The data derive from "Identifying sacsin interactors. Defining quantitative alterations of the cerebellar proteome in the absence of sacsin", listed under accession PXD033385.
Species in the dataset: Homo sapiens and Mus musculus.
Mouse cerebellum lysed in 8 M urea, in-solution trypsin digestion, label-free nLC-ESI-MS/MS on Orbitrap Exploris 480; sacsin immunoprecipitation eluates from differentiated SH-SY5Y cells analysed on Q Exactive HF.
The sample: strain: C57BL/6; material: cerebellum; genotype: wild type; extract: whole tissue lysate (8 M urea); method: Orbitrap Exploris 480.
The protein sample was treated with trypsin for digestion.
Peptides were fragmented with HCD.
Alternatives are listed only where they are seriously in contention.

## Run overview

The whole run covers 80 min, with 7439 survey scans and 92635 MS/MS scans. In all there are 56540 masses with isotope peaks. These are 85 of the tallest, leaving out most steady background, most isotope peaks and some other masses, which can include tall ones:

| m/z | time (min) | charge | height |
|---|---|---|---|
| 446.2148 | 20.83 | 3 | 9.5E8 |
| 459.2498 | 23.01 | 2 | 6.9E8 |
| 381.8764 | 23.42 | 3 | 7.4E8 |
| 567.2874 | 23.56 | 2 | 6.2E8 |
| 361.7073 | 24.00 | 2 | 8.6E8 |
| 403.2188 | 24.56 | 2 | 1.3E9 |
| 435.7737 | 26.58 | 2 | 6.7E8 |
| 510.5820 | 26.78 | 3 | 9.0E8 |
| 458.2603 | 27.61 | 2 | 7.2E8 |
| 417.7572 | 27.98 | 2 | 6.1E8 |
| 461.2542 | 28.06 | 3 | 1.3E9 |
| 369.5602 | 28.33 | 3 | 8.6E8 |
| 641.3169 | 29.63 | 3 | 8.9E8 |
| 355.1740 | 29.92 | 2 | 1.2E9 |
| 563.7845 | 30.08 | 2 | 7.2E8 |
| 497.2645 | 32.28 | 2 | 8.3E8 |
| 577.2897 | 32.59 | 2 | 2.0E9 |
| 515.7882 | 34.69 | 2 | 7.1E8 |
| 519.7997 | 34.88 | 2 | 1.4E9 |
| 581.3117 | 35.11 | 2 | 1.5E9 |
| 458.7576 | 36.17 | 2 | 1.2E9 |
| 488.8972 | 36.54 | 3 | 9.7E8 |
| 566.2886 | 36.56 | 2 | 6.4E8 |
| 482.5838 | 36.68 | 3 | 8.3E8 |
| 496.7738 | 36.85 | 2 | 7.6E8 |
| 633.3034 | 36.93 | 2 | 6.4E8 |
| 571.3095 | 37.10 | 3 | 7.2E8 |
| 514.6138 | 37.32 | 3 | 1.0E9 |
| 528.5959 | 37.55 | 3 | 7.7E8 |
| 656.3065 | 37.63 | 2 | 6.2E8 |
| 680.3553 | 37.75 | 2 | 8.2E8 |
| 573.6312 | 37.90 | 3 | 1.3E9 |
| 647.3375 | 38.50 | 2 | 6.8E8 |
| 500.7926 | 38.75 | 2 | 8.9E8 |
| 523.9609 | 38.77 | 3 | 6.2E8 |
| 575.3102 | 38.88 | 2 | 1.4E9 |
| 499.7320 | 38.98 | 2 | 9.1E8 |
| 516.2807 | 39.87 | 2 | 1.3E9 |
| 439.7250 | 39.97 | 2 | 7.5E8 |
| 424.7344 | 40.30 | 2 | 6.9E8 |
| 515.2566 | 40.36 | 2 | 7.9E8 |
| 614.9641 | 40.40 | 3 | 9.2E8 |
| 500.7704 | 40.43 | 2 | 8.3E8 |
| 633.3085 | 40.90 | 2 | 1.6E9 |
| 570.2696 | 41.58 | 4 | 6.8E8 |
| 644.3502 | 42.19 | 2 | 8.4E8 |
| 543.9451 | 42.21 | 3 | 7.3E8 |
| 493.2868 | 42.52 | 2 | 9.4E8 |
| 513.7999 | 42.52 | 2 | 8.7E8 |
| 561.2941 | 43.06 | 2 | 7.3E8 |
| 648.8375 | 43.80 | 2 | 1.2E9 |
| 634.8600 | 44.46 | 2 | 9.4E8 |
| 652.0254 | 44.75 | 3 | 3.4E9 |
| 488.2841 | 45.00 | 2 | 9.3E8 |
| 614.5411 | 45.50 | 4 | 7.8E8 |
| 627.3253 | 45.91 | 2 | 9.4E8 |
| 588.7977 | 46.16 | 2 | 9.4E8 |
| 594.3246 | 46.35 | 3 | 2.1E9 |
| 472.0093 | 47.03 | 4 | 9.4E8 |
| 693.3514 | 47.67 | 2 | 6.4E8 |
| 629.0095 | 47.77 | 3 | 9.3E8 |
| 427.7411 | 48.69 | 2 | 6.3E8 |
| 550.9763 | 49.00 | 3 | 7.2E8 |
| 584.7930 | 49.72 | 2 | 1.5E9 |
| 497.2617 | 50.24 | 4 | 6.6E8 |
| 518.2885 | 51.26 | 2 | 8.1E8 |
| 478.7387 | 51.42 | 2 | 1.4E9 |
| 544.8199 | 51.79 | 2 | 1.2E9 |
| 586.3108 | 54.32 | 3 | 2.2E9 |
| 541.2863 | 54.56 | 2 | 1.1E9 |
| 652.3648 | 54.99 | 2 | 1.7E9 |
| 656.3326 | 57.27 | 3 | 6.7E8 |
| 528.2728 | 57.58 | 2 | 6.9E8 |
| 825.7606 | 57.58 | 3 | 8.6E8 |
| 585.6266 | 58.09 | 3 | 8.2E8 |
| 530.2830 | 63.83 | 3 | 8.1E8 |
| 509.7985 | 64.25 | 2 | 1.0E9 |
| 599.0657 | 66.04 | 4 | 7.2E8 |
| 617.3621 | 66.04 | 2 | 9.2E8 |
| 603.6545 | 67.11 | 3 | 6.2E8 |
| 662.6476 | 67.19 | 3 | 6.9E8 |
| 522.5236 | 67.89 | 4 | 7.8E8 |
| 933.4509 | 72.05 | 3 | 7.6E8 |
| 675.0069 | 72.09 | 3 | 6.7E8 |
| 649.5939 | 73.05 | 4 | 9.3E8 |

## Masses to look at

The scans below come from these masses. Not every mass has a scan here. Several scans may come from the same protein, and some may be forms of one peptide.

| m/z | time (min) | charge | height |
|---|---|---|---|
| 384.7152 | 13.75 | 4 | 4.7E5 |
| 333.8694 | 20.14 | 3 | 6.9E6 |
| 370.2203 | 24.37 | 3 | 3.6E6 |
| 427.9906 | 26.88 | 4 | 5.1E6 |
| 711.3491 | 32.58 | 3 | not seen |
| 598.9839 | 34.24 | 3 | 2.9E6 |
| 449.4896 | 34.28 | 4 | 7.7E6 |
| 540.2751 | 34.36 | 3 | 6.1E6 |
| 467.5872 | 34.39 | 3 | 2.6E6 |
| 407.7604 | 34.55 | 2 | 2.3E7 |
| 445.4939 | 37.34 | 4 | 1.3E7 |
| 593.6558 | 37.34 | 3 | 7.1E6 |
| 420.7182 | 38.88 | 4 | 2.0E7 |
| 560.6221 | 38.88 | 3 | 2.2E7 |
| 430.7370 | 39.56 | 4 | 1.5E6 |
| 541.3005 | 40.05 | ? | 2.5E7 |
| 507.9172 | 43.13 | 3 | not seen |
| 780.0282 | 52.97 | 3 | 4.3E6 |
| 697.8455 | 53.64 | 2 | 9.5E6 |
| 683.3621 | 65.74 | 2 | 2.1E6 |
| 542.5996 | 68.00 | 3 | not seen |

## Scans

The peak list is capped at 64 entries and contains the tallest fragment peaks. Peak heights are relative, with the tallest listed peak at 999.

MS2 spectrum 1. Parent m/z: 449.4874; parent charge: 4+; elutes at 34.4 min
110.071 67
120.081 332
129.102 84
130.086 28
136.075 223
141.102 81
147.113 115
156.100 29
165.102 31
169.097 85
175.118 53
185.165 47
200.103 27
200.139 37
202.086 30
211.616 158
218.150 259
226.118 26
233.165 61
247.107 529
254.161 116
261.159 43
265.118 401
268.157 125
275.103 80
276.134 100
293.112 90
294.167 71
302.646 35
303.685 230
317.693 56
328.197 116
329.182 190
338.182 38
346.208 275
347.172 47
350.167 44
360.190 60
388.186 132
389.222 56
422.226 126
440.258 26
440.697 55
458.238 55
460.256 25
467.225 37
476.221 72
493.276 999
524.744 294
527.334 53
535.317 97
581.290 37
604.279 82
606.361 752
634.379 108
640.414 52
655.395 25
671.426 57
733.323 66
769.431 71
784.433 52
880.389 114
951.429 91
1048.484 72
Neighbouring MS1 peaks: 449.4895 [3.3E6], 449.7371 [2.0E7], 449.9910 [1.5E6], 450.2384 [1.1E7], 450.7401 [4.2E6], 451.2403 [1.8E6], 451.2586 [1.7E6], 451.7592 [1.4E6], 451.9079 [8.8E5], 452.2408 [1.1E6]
Top candidate: RHQLVLPAFEHEYR
Estimated probability: 90%
Source protein: mRNA (2'-O-methyladenosine-N(6)-)-methyltransferase (Pcif1, P59114)
Explained peaks: imm. H at 110.071; imm. F at 120.081; imm. Y at 136.075; y1 at 175.118; b3^2+ at 211.616; b4^2+ at 268.157; b2 at 294.167; y4^2+ at 302.646; b5^2+ at 317.693; y2 at 338.182; y8^3+ at 350.167; b3 at 422.226; y6^2+ at 440.697; y3 at 467.225; y7^2+ at 476.221; y8^2+ at 524.744; b4 at 535.317; y9^2+ at 581.290; y4 at 604.279; b5 at 634.379; y5 at 733.323; y6 at 880.389; y7 at 951.429; y8 at 1048.484

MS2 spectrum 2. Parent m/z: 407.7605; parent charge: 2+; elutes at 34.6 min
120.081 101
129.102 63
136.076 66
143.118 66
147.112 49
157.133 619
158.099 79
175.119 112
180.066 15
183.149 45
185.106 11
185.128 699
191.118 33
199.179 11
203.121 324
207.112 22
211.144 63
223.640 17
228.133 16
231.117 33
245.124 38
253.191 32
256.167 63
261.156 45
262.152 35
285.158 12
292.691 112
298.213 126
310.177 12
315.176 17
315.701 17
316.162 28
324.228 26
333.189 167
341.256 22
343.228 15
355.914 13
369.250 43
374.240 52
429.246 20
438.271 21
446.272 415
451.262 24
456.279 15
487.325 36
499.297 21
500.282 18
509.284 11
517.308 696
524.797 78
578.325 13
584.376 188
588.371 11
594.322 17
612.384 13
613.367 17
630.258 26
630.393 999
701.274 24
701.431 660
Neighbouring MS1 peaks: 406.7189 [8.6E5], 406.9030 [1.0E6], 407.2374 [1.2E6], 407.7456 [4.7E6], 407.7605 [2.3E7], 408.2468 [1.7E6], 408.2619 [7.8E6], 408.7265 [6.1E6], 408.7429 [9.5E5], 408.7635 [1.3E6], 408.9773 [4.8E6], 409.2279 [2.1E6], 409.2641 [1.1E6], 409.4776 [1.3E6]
Top candidate: IALALASR
Estimated probability: 95%
Source protein: Glutathione hydrolase 7 (Ggt7, Q99JP7)
Explained peaks: a2 at 157.133; y1 at 175.119; b2 at 185.128; y4^2+ at 223.640; y2-NH3 at 245.124; internal ALA at 256.167; y2 at 262.152; b3 at 298.213; y3-H2O at 315.176; y6^2+ at 315.701; y3-NH3 at 316.162; y3 at 333.189; a4 at 341.256; b4 at 369.250; y4-NH3 at 429.246; y4 at 446.272; y5-H2O at 499.297; y5-NH3 at 500.282; y5 at 517.308; y6-H2O at 612.384; y6-NH3 at 613.367; y6 at 630.393; y7 at 701.431

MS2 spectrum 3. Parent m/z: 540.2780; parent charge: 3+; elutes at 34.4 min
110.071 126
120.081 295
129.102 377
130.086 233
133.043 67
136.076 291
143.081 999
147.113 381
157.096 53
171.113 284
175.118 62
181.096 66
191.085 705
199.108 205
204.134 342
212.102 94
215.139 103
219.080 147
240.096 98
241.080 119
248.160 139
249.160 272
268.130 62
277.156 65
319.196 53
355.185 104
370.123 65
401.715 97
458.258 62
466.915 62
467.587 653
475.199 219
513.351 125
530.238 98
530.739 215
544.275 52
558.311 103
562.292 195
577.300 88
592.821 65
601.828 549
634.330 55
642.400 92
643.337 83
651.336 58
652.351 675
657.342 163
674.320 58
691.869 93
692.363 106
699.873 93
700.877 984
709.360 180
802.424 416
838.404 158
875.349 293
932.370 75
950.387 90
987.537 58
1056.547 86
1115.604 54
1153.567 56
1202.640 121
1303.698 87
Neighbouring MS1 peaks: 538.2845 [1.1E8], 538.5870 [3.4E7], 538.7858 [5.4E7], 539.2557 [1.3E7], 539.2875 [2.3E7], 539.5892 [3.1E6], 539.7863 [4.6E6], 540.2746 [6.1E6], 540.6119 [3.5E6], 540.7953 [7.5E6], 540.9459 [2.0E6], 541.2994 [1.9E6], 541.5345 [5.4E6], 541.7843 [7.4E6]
Top candidate: SMPTSGALDRVANATK
Estimated probability: 90%
Source protein: Phosphoglucomutase-1 (Pgm1, Q9D0F9)
Explained peaks: y1-H2O at 129.102; y1-NH3 at 130.086; y1 at 147.113; a2 at 191.085; b2 at 219.080; y2 at 248.160; y3 at 319.196; y14^3+ at 467.587; y11^2+ at 558.311; y12-H2O^2+ at 592.821; y12^2+ at 601.828; y13-H2O^2+ at 643.337; y13^2+ at 652.351; y14-H2O^2+ at 691.869; y14-NH3^2+ at 692.363; y14^2+ at 700.877; y11 at 1115.604; y12 at 1202.640; y13 at 1303.698

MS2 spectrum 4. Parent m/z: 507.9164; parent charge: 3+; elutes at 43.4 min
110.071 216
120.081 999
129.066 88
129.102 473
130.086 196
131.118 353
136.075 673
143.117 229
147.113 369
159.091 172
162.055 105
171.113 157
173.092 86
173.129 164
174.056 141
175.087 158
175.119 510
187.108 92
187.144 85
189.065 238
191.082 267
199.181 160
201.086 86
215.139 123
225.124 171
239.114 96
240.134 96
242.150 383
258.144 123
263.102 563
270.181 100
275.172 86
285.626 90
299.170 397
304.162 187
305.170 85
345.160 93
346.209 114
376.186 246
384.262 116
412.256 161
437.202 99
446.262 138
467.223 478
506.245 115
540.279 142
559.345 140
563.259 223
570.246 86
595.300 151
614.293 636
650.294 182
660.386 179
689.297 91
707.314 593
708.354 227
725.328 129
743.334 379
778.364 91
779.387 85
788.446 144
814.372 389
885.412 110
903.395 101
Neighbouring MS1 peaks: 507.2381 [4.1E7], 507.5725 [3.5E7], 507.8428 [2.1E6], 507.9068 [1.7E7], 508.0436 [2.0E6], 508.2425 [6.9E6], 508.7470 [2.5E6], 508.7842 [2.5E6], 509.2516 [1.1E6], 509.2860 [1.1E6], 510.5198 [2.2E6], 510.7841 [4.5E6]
Top candidate: YKFTPAAEFYER
Estimated probability: 99%
Source protein: Sodium-dependent noradrenaline transporter (Slc6a2, O55192)
Explained peaks: imm. F at 120.081; imm. Y at 136.075; y1 at 175.119; internal PAA at 240.134; y2 at 304.162; y3 at 467.223; b4 at 540.279; y4 at 614.293; y5-H2O at 725.328; y5 at 743.334; y6 at 814.372; y7 at 885.412

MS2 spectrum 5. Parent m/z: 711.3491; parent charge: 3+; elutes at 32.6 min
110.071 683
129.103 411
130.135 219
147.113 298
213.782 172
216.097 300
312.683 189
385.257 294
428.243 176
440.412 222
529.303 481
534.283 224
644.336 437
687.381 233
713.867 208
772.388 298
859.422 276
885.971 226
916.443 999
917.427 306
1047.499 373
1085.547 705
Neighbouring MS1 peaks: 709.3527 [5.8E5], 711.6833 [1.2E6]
Top candidate: LQRLPSSSSEMGSQDGSPLR
Estimated probability: 90%
Source protein: Glutathione hydrolase 7 (Ggt7, Q99JP7)
Explained peaks: internal SQ at 216.097; y3 at 385.257; y5 at 529.303; b10-H2O^2+ at 534.283; y6 at 644.336; y7 at 772.388; y8 at 859.422; y9 at 916.443; y10 at 1047.499; b10 at 1085.547

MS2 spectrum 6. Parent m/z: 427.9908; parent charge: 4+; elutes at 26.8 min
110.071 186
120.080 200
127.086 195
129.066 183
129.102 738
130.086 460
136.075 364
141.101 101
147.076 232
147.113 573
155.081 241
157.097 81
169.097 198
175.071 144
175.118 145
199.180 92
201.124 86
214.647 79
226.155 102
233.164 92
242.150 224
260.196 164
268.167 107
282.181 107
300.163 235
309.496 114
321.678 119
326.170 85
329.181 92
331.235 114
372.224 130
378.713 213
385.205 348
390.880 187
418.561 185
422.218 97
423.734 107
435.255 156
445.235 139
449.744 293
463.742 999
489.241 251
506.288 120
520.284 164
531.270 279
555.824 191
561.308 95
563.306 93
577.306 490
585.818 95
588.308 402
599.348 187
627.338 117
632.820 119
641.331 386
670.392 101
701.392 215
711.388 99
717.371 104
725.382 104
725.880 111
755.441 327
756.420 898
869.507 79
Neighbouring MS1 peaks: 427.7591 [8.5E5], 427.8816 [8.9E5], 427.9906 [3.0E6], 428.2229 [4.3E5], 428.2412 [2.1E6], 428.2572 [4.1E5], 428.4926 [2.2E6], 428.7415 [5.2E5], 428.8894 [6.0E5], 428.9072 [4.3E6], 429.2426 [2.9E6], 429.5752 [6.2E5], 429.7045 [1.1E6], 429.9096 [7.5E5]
Top candidate: RMPTRFHINQPALK
Estimated probability: 99%
Source protein: Outer mitochondrial transmembrane helix translocase (Atad1, Q9D5T0)
Explained peaks: imm. H at 110.071; imm. F at 120.080; y1-H2O at 129.102; y1-NH3 at 130.086; y1 at 147.113; y4^2+ at 214.647; y2 at 260.196; internal PAL at 282.181; b7^3+ at 309.496; b5^2+ at 321.678; y3 at 331.235; b3 at 385.205; parent-NH3^4+ at 423.734; b7^2+ at 463.742; b8^2+ at 520.284; b9^2+ at 577.306; b10-NH3^2+ at 632.820; b10^2+ at 641.331; y6 at 670.392; b12^2+ at 725.382; b12^2+ isotope at 725.880

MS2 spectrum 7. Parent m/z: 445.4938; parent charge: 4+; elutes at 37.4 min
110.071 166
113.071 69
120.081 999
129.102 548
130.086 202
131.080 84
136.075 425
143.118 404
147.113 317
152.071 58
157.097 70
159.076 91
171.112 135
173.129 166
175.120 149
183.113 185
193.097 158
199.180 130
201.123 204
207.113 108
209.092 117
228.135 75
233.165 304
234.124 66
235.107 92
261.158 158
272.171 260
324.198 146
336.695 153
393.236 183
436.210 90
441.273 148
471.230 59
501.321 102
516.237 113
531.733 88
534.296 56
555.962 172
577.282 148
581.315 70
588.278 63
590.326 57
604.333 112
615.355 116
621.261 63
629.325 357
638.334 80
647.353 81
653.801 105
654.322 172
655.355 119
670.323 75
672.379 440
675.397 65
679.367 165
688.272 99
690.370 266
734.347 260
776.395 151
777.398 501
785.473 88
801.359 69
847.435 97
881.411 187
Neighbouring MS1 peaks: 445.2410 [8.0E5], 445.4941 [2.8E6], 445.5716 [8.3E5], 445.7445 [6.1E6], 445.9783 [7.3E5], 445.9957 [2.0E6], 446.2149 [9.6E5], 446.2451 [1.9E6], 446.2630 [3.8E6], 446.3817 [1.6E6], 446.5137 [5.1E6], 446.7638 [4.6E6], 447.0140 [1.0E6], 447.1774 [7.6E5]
Top candidate: ILREYGDFLGNTKPR
Estimated probability: 99%
Source protein: Proton-coupled zinc antiporter SLC30A9, mitochondrial (Slc30a9, Q5IRJ6)
Explained peaks: imm. F at 120.081; imm. Y at 136.075; y1 at 175.120; a2 at 199.180; y2 at 272.171; y6^2+ at 336.695; y7^2+ at 393.236; y4 at 501.321; y14^3+ at 555.962; y5 at 615.355; y6-NH3 at 655.355; y6 at 672.379; y7 at 785.473; b7 at 847.435

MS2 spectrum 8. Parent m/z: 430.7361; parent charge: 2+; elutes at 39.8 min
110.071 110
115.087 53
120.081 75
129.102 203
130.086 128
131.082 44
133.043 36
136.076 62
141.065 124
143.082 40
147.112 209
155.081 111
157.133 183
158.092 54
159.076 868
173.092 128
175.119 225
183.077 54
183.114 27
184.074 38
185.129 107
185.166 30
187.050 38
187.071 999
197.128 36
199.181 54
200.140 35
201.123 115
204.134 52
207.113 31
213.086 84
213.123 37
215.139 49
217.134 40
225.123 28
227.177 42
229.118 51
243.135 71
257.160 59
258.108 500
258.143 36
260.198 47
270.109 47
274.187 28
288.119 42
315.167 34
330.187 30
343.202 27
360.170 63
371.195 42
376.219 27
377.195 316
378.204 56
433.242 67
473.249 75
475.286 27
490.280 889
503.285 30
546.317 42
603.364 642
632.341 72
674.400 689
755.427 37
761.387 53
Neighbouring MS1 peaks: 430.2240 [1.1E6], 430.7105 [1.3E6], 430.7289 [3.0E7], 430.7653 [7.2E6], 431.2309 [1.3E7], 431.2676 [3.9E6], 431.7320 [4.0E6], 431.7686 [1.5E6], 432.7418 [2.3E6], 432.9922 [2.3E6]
Top candidate: DAALLCVR
Estimated probability: 99%
Source protein: Outer mitochondrial transmembrane helix translocase (Atad1, Q9D5T0)
Explained peaks: internal AA-CO at 115.087; internal AA at 143.082; internal AL-CO at 157.133; y1-NH3 at 158.092; a2 at 159.076; y1 at 175.119; internal AL at 185.129; b2 at 187.071; internal LL-CO at 199.181; internal LL at 227.177; y2-NH3 at 257.160; b3 at 258.108; y2 at 274.187; y3-NH3 at 360.170; b4 at 371.195; y3 at 377.195; y4-NH3 at 473.249; y4 at 490.280; y5 at 603.364; y6 at 674.400

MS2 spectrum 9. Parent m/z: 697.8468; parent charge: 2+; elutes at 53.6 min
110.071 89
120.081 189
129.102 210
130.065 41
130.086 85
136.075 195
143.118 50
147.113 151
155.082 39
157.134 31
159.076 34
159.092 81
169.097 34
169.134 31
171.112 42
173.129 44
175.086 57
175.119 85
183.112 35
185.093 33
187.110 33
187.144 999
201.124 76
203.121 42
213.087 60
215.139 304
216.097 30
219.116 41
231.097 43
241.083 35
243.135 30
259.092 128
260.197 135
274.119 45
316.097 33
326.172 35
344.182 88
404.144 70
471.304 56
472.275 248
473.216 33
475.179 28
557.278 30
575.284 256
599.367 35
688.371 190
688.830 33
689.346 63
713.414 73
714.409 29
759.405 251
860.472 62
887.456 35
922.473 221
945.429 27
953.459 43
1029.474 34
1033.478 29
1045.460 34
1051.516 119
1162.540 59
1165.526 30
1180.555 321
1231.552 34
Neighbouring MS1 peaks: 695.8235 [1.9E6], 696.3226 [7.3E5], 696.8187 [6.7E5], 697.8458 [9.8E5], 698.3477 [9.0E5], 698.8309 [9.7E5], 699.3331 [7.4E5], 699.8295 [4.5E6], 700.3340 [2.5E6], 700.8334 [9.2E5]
Top candidate: TIEEYAICPDLK
Estimated probability: 99%
Source protein: Phosphoglucomutase-1 (Pgm1, Q9D0F9)
Explained peaks: y1-H2O at 129.102; y1-NH3 at 130.086; imm. Y at 136.075; y1 at 147.113; internal PD-CO at 185.093; a2 at 187.144; internal PD at 213.087; b2 at 215.139; internal EE-CO at 231.097; internal EE-H2O at 241.083; internal IE at 243.135; internal EE at 259.092; y2 at 260.197; internal CPD at 316.097; b3-H2O at 326.172; b3 at 344.182; y4 at 472.275; y5-H2O at 557.278; y5 at 575.284; y6 at 688.371; y7 at 759.405; y8 at 922.473; y9 at 1051.516; y10-H2O at 1162.540; y10 at 1180.555

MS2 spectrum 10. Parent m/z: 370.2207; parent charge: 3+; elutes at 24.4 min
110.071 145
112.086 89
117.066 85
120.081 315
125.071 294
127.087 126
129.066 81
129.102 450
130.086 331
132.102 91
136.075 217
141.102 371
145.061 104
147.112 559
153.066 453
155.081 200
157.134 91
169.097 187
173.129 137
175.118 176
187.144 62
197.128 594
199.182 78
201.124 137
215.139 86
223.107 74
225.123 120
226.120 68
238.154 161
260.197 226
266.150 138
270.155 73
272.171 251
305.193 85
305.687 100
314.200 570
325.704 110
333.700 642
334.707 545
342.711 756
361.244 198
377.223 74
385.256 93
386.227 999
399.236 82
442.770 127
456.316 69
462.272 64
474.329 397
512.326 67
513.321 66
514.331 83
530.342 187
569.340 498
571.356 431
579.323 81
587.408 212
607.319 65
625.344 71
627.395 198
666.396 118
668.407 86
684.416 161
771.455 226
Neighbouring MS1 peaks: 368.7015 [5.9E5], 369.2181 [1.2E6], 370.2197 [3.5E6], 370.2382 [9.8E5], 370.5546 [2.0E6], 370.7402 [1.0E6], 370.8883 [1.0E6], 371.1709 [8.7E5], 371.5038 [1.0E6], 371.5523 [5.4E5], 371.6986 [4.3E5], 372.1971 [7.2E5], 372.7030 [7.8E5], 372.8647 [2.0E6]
Top candidate: [Glu->pyro-Glu]-ELLSGPNRLK
Estimated probability: 75%
Source protein: Phosphoglucomutase-1 (Pgm1, Q9D0F9), if the peptide is right
Explained peaks: imm. R-NH3 at 112.086; y1-H2O at 129.102; y1-NH3 at 130.086; y1 at 147.112; a2 at 197.128; b2 at 225.123; y2 at 260.197; y5-NH3^2+ at 305.687; y5^2+ at 314.200; y6^2+ at 342.711; y7-H2O^2+ at 377.223; y7^2+ at 386.227; y8^2+ at 442.770; y4-NH3 at 513.321; y4 at 530.342; y5 at 627.395; y6 at 684.416; y7 at 771.455

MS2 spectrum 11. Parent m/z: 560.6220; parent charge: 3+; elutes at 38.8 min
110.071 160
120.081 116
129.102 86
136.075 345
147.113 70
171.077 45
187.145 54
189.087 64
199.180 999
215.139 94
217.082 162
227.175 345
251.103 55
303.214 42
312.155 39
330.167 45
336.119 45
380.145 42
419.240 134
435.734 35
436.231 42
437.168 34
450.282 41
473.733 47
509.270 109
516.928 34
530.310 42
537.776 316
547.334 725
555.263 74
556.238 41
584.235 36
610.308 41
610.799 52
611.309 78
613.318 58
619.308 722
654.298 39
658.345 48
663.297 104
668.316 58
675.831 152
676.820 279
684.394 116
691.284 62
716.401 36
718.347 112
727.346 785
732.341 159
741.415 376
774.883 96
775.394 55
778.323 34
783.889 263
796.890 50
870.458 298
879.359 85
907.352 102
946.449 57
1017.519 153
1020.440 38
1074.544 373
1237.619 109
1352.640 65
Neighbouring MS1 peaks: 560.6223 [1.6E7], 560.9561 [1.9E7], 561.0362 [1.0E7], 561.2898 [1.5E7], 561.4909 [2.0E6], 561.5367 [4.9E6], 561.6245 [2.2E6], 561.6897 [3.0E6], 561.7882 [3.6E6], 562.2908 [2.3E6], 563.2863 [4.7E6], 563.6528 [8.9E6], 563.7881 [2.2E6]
Top candidate: ILTDYGFEGHPFRK
Estimated probability: 99%
Source protein: NADH dehydrogenase [ubiquinone] iron-sulfur protein 3, mitochondrial (Ndufs3, Q9DCT2)
Explained peaks: imm. H at 110.071; imm. F at 120.081; y1-H2O at 129.102; imm. Y at 136.075; y1 at 147.113; internal LT-CO at 187.145; internal TD-CO at 189.087; a2 at 199.180; internal LT at 215.139; internal TD at 217.082; b2 at 227.175; y2 at 303.214; internal LTD-H2O at 312.155; internal LTD at 330.167; internal DYG at 336.119; internal TDY at 380.145; y7^2+ at 435.734; internal TDYG at 437.168; y3 at 450.282; y8^2+ at 509.270; y4-NH3 at 530.310; y9^2+ at 537.776; y4 at 547.334; y10-H2O^2+ at 610.308; y10-NH3^2+ at 610.799; y10^2+ at 619.308; y11-NH3^2+ at 668.316; y11^2+ at 676.820; y5 at 684.394; y12-H2O^2+ at 718.347; y12^2+ at 727.346; y6 at 741.415; y13-H2O^2+ at 774.883; y13^2+ at 783.889; y7 at 870.458; y8 at 1017.519; y9 at 1074.544; y10 at 1237.619; y11 at 1352.640

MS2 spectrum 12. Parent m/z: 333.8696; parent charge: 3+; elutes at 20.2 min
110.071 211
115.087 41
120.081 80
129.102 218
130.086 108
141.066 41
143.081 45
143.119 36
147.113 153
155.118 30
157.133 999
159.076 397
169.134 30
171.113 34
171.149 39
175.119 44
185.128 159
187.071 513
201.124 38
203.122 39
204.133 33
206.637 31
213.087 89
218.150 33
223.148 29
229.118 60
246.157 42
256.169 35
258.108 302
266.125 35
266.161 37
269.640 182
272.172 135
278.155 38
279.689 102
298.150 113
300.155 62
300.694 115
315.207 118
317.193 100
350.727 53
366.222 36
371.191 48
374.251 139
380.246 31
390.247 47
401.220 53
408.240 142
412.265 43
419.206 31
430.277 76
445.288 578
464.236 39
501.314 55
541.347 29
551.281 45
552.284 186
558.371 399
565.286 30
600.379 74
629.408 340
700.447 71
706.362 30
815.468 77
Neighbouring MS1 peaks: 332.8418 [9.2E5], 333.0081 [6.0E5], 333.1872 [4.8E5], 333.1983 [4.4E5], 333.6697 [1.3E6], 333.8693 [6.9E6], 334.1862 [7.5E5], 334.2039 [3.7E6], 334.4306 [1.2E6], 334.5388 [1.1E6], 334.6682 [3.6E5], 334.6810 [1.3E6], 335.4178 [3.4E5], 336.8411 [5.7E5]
Top candidate: AIDAALAARK
Estimated probability: 99%
Source protein: Delta-1-pyrroline-5-carboxylate dehydrogenase, mitochondrial (Aldh4a1, Q8CHT0)
Explained peaks: internal AA-CO at 115.087; y1-H2O at 129.102; y1-NH3 at 130.086; internal AA at 143.081; y1 at 147.113; a2 at 157.133; internal DA-CO at 159.076; b2 at 185.128; internal DA at 187.071; internal ID-CO at 201.124; y4^2+ at 223.148; internal ID at 229.118; internal DAA at 258.108; y5^2+ at 279.689; b3 at 300.155; y6^2+ at 315.207; y7^2+ at 350.727; b4 at 371.191; y3 at 374.251; y8^2+ at 408.240; internal LAAR at 412.265; y4 at 445.288; y5-NH3 at 541.347; y5 at 558.371; y6 at 629.408; y7 at 700.447; y8 at 815.468

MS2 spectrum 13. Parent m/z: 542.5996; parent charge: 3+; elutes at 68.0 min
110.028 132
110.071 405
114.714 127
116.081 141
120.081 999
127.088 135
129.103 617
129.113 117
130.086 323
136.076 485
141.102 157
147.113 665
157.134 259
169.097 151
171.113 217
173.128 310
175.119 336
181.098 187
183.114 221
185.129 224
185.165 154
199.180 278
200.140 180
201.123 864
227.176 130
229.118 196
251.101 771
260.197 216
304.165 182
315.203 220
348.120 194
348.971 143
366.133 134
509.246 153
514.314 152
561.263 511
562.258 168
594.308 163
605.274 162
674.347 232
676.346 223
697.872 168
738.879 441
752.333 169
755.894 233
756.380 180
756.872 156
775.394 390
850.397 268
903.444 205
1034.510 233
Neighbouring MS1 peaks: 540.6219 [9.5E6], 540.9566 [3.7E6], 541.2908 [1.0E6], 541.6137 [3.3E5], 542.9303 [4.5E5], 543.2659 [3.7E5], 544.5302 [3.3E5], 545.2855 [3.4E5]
Top candidate: DYSLIMQTLQEER
Estimated probability: 99%
Source protein: Transmembrane and coiled-coil domains protein 1 (Tmcc1, Q69ZZ6)
Explained peaks: imm. R at 129.113; imm. Y at 136.076; y1 at 175.119; a2 at 251.101; y2 at 304.165; b3-H2O at 348.120; b3 at 366.133; y8-NH3^2+ at 509.246; y4 at 561.263; y5 at 674.347; y12^2+ at 755.894; y6 at 775.394; y7 at 903.444; y8 at 1034.510

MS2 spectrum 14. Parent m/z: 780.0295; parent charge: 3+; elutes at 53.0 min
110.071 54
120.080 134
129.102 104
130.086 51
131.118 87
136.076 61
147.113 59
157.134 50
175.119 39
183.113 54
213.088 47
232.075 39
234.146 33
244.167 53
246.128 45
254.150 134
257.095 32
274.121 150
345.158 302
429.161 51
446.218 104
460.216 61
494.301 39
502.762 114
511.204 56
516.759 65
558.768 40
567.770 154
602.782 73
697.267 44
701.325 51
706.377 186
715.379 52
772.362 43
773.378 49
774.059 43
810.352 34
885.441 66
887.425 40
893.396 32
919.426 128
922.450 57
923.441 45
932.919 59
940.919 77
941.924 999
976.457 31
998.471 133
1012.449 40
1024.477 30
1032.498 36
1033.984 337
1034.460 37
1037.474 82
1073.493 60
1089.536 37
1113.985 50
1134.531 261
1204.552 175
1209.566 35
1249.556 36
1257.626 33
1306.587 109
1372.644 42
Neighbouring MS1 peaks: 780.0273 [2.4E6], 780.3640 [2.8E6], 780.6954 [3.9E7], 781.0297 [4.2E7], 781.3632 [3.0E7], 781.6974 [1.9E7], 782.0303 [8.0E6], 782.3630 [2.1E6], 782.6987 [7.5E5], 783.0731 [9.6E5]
Top candidate: GRKDEDAFLGDPDTDPDSFLK
Estimated probability: 99%
Source protein: Glutathione hydrolase 7 (Ggt7, Q99JP7)
Explained peaks: imm. F at 120.080; y1-H2O at 129.102; y1-NH3 at 130.086; y1 at 147.113; internal DPDT at 429.161; b8^2+ at 460.216; y4 at 494.301; b9^2+ at 516.759; y10-H2O^2+ at 558.768; y10^2+ at 567.770; b11^2+ at 602.782; b6 at 701.325; y6 at 706.377; b7 at 772.362; b8 at 919.426; y8 at 922.450; y9 at 1037.474; b10 at 1089.536; y10 at 1134.531; b11 at 1204.552; y11 at 1249.556; y12 at 1306.587

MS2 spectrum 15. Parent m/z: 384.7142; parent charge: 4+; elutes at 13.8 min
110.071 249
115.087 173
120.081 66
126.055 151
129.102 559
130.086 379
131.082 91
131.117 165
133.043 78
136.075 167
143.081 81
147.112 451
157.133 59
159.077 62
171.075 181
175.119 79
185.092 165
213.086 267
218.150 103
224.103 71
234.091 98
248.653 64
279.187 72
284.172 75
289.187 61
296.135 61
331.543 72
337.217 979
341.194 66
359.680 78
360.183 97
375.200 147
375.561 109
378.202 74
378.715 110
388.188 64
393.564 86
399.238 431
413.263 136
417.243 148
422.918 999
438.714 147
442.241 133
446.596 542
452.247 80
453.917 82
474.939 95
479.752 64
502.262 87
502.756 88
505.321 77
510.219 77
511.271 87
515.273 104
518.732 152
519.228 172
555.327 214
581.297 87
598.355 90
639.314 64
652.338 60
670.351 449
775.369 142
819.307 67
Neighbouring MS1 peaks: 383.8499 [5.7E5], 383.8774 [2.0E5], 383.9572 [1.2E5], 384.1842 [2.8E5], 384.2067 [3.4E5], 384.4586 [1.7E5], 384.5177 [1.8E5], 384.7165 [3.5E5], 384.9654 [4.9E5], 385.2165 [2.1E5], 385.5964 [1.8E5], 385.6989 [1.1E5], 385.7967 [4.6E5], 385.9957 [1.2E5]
Top candidate: none found

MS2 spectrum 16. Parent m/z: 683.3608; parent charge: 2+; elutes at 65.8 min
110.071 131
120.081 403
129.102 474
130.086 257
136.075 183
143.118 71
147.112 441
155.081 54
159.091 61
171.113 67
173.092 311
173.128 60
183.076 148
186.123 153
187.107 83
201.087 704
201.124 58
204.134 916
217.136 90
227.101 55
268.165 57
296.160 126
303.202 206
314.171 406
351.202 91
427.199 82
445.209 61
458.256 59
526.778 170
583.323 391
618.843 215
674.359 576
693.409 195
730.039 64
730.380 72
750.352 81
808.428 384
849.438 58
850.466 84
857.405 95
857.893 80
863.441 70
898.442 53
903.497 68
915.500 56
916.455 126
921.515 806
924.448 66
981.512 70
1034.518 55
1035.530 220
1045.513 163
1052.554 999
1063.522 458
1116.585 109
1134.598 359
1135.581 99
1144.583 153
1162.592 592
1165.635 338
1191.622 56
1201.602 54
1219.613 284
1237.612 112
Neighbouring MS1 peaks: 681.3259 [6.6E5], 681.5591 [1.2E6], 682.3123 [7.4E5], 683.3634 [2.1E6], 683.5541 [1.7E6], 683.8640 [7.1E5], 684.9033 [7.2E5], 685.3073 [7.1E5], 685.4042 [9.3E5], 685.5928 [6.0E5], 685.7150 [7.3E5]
Top candidate: EALMLDRSFVGK
Estimated probability: 99%
Source protein: Phosphoglucomutase-1 (Pgm1, Q9D0F9)
Explained peaks: imm. F at 120.081; y1-H2O at 129.102; y1-NH3 at 130.086; y1 at 147.112; a2 at 173.092; b2-H2O at 183.076; y2-H2O at 186.123; y2-NH3 at 187.107; b2 at 201.087; y2 at 204.134; b3-H2O at 296.160; y3 at 303.202; b3 at 314.171; b4-H2O at 427.199; b4 at 445.209; y9^2+ at 526.778; y10^2+ at 583.323; y11^2+ at 618.843; parent-H2O^2+ at 674.359; y6 at 693.409; y7 at 808.428; b8-H2O at 898.442; y8-H2O at 903.497; b8 at 916.455; y8 at 921.515; y9-NH3 at 1035.530; b9-H2O at 1045.513; y9 at 1052.554; b9 at 1063.522; a10 at 1134.598; b10-H2O at 1144.583; b10 at 1162.592; y10 at 1165.635; a11 at 1191.622; b11-H2O at 1201.602; b11 at 1219.613

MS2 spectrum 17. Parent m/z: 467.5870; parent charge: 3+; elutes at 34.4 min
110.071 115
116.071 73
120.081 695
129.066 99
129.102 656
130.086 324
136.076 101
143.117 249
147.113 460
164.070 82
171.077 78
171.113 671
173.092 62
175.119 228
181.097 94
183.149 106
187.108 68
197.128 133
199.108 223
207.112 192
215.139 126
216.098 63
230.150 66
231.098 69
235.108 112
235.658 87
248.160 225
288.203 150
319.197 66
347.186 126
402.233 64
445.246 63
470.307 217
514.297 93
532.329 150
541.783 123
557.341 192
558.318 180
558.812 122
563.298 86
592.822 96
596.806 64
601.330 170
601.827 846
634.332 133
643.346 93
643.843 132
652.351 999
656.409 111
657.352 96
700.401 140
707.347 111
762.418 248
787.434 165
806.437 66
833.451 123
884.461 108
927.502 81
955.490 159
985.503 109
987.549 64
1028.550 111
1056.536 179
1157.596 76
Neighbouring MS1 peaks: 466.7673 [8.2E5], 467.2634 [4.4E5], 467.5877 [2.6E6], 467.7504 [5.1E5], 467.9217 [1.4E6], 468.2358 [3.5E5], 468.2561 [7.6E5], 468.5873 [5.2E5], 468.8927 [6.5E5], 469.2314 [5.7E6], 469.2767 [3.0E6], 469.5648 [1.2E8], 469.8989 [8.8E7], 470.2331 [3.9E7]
Against scan 3, the neutral mass is about 218.07 Da lighter. The two peak together, so the shorter may have broken off the longer in the ion source. Recurring here: scan 3's y1, y2, y3, y12^2+ and y13^2+.
Top candidate: PTSGALDRVANATK
Estimated probability: 99%
Source protein: Phosphoglucomutase-1 (Pgm1, Q9D0F9)
Explained peaks: y2-NH3^2+ at 116.071; internal GA at 129.066; y1-H2O at 129.102; y1-NH3 at 130.086; y1 at 147.113; a2 at 171.113; internal AT at 173.092; b2-H2O at 181.097; b2 at 199.108; internal SGA at 216.098; y2-H2O at 230.150; y2 at 248.160; y3 at 319.197; b11^2+ at 541.783; y12-H2O^2+ at 592.822; y12^2+ at 601.827; y13-H2O^2+ at 643.346; y13-NH3^2+ at 643.843; y13^2+ at 652.351; y9 at 987.549

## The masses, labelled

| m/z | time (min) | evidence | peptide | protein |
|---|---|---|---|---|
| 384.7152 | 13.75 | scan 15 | not assigned | - |
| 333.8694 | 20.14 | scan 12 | AIDAALAARK | Aldh4a1 |
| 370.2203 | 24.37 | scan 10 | [Glu->pyro-Glu]-ELLSGPNRLK (uncertain) | Pgm1, if the peptide is right |
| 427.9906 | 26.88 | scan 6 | RMPTRFHINQPALK | Atad1 |
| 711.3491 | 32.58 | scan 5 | LQRLPSSSSEMGSQDGSPLR | Ggt7 |
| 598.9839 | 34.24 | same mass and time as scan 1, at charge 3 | RHQLVLPAFEHEYR | Pcif1 |
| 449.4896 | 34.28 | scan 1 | RHQLVLPAFEHEYR | Pcif1 |
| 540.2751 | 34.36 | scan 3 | SMPTSGALDRVANATK | Pgm1 |
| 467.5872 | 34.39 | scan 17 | PTSGALDRVANATK | Pgm1 |
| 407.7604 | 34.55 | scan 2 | IALALASR | Ggt7 |
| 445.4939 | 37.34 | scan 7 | ILREYGDFLGNTKPR | Slc30a9 |
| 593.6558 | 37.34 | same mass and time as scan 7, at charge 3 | ILREYGDFLGNTKPR | Slc30a9 |
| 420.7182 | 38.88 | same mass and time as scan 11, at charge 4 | ILTDYGFEGHPFRK | Ndufs3 |
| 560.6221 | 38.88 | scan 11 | ILTDYGFEGHPFRK | Ndufs3 |
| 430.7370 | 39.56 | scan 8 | DAALLCVR | Atad1 |
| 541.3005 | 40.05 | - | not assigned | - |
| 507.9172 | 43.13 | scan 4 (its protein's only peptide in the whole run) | YKFTPAAEFYER | Slc6a2 (rests on one peptide) |
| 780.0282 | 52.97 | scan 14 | GRKDEDAFLGDPDTDPDSFLK | Ggt7 |
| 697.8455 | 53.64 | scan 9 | TIEEYAICPDLK | Pgm1 |
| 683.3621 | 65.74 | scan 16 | EALMLDRSFVGK | Pgm1 |
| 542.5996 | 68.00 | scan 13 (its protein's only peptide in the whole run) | DYSLIMQTLQEER | Tmcc1 (rests on one peptide) |

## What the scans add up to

- Scans 2, 5 and 14: 3 peptides of Glutathione hydrolase 7 (Ggt7, Q99JP7). These scans cover residues 43-63, 67-86 and 414-421 of its 662 residues.
- Scans 3, 9, 16 and 17: 4 peptides of Phosphoglucomutase-1 (Pgm1, Q9D0F9). These scans cover residues 153-164, 334-349 and 446-457 of its 562 residues. Scan 10 may belong here too.
- Scans 6 and 8: 2 peptides of Outer mitochondrial transmembrane helix translocase (Atad1, Q9D5T0). These scans cover residues 250-263 and 305-312 of its 361 residues.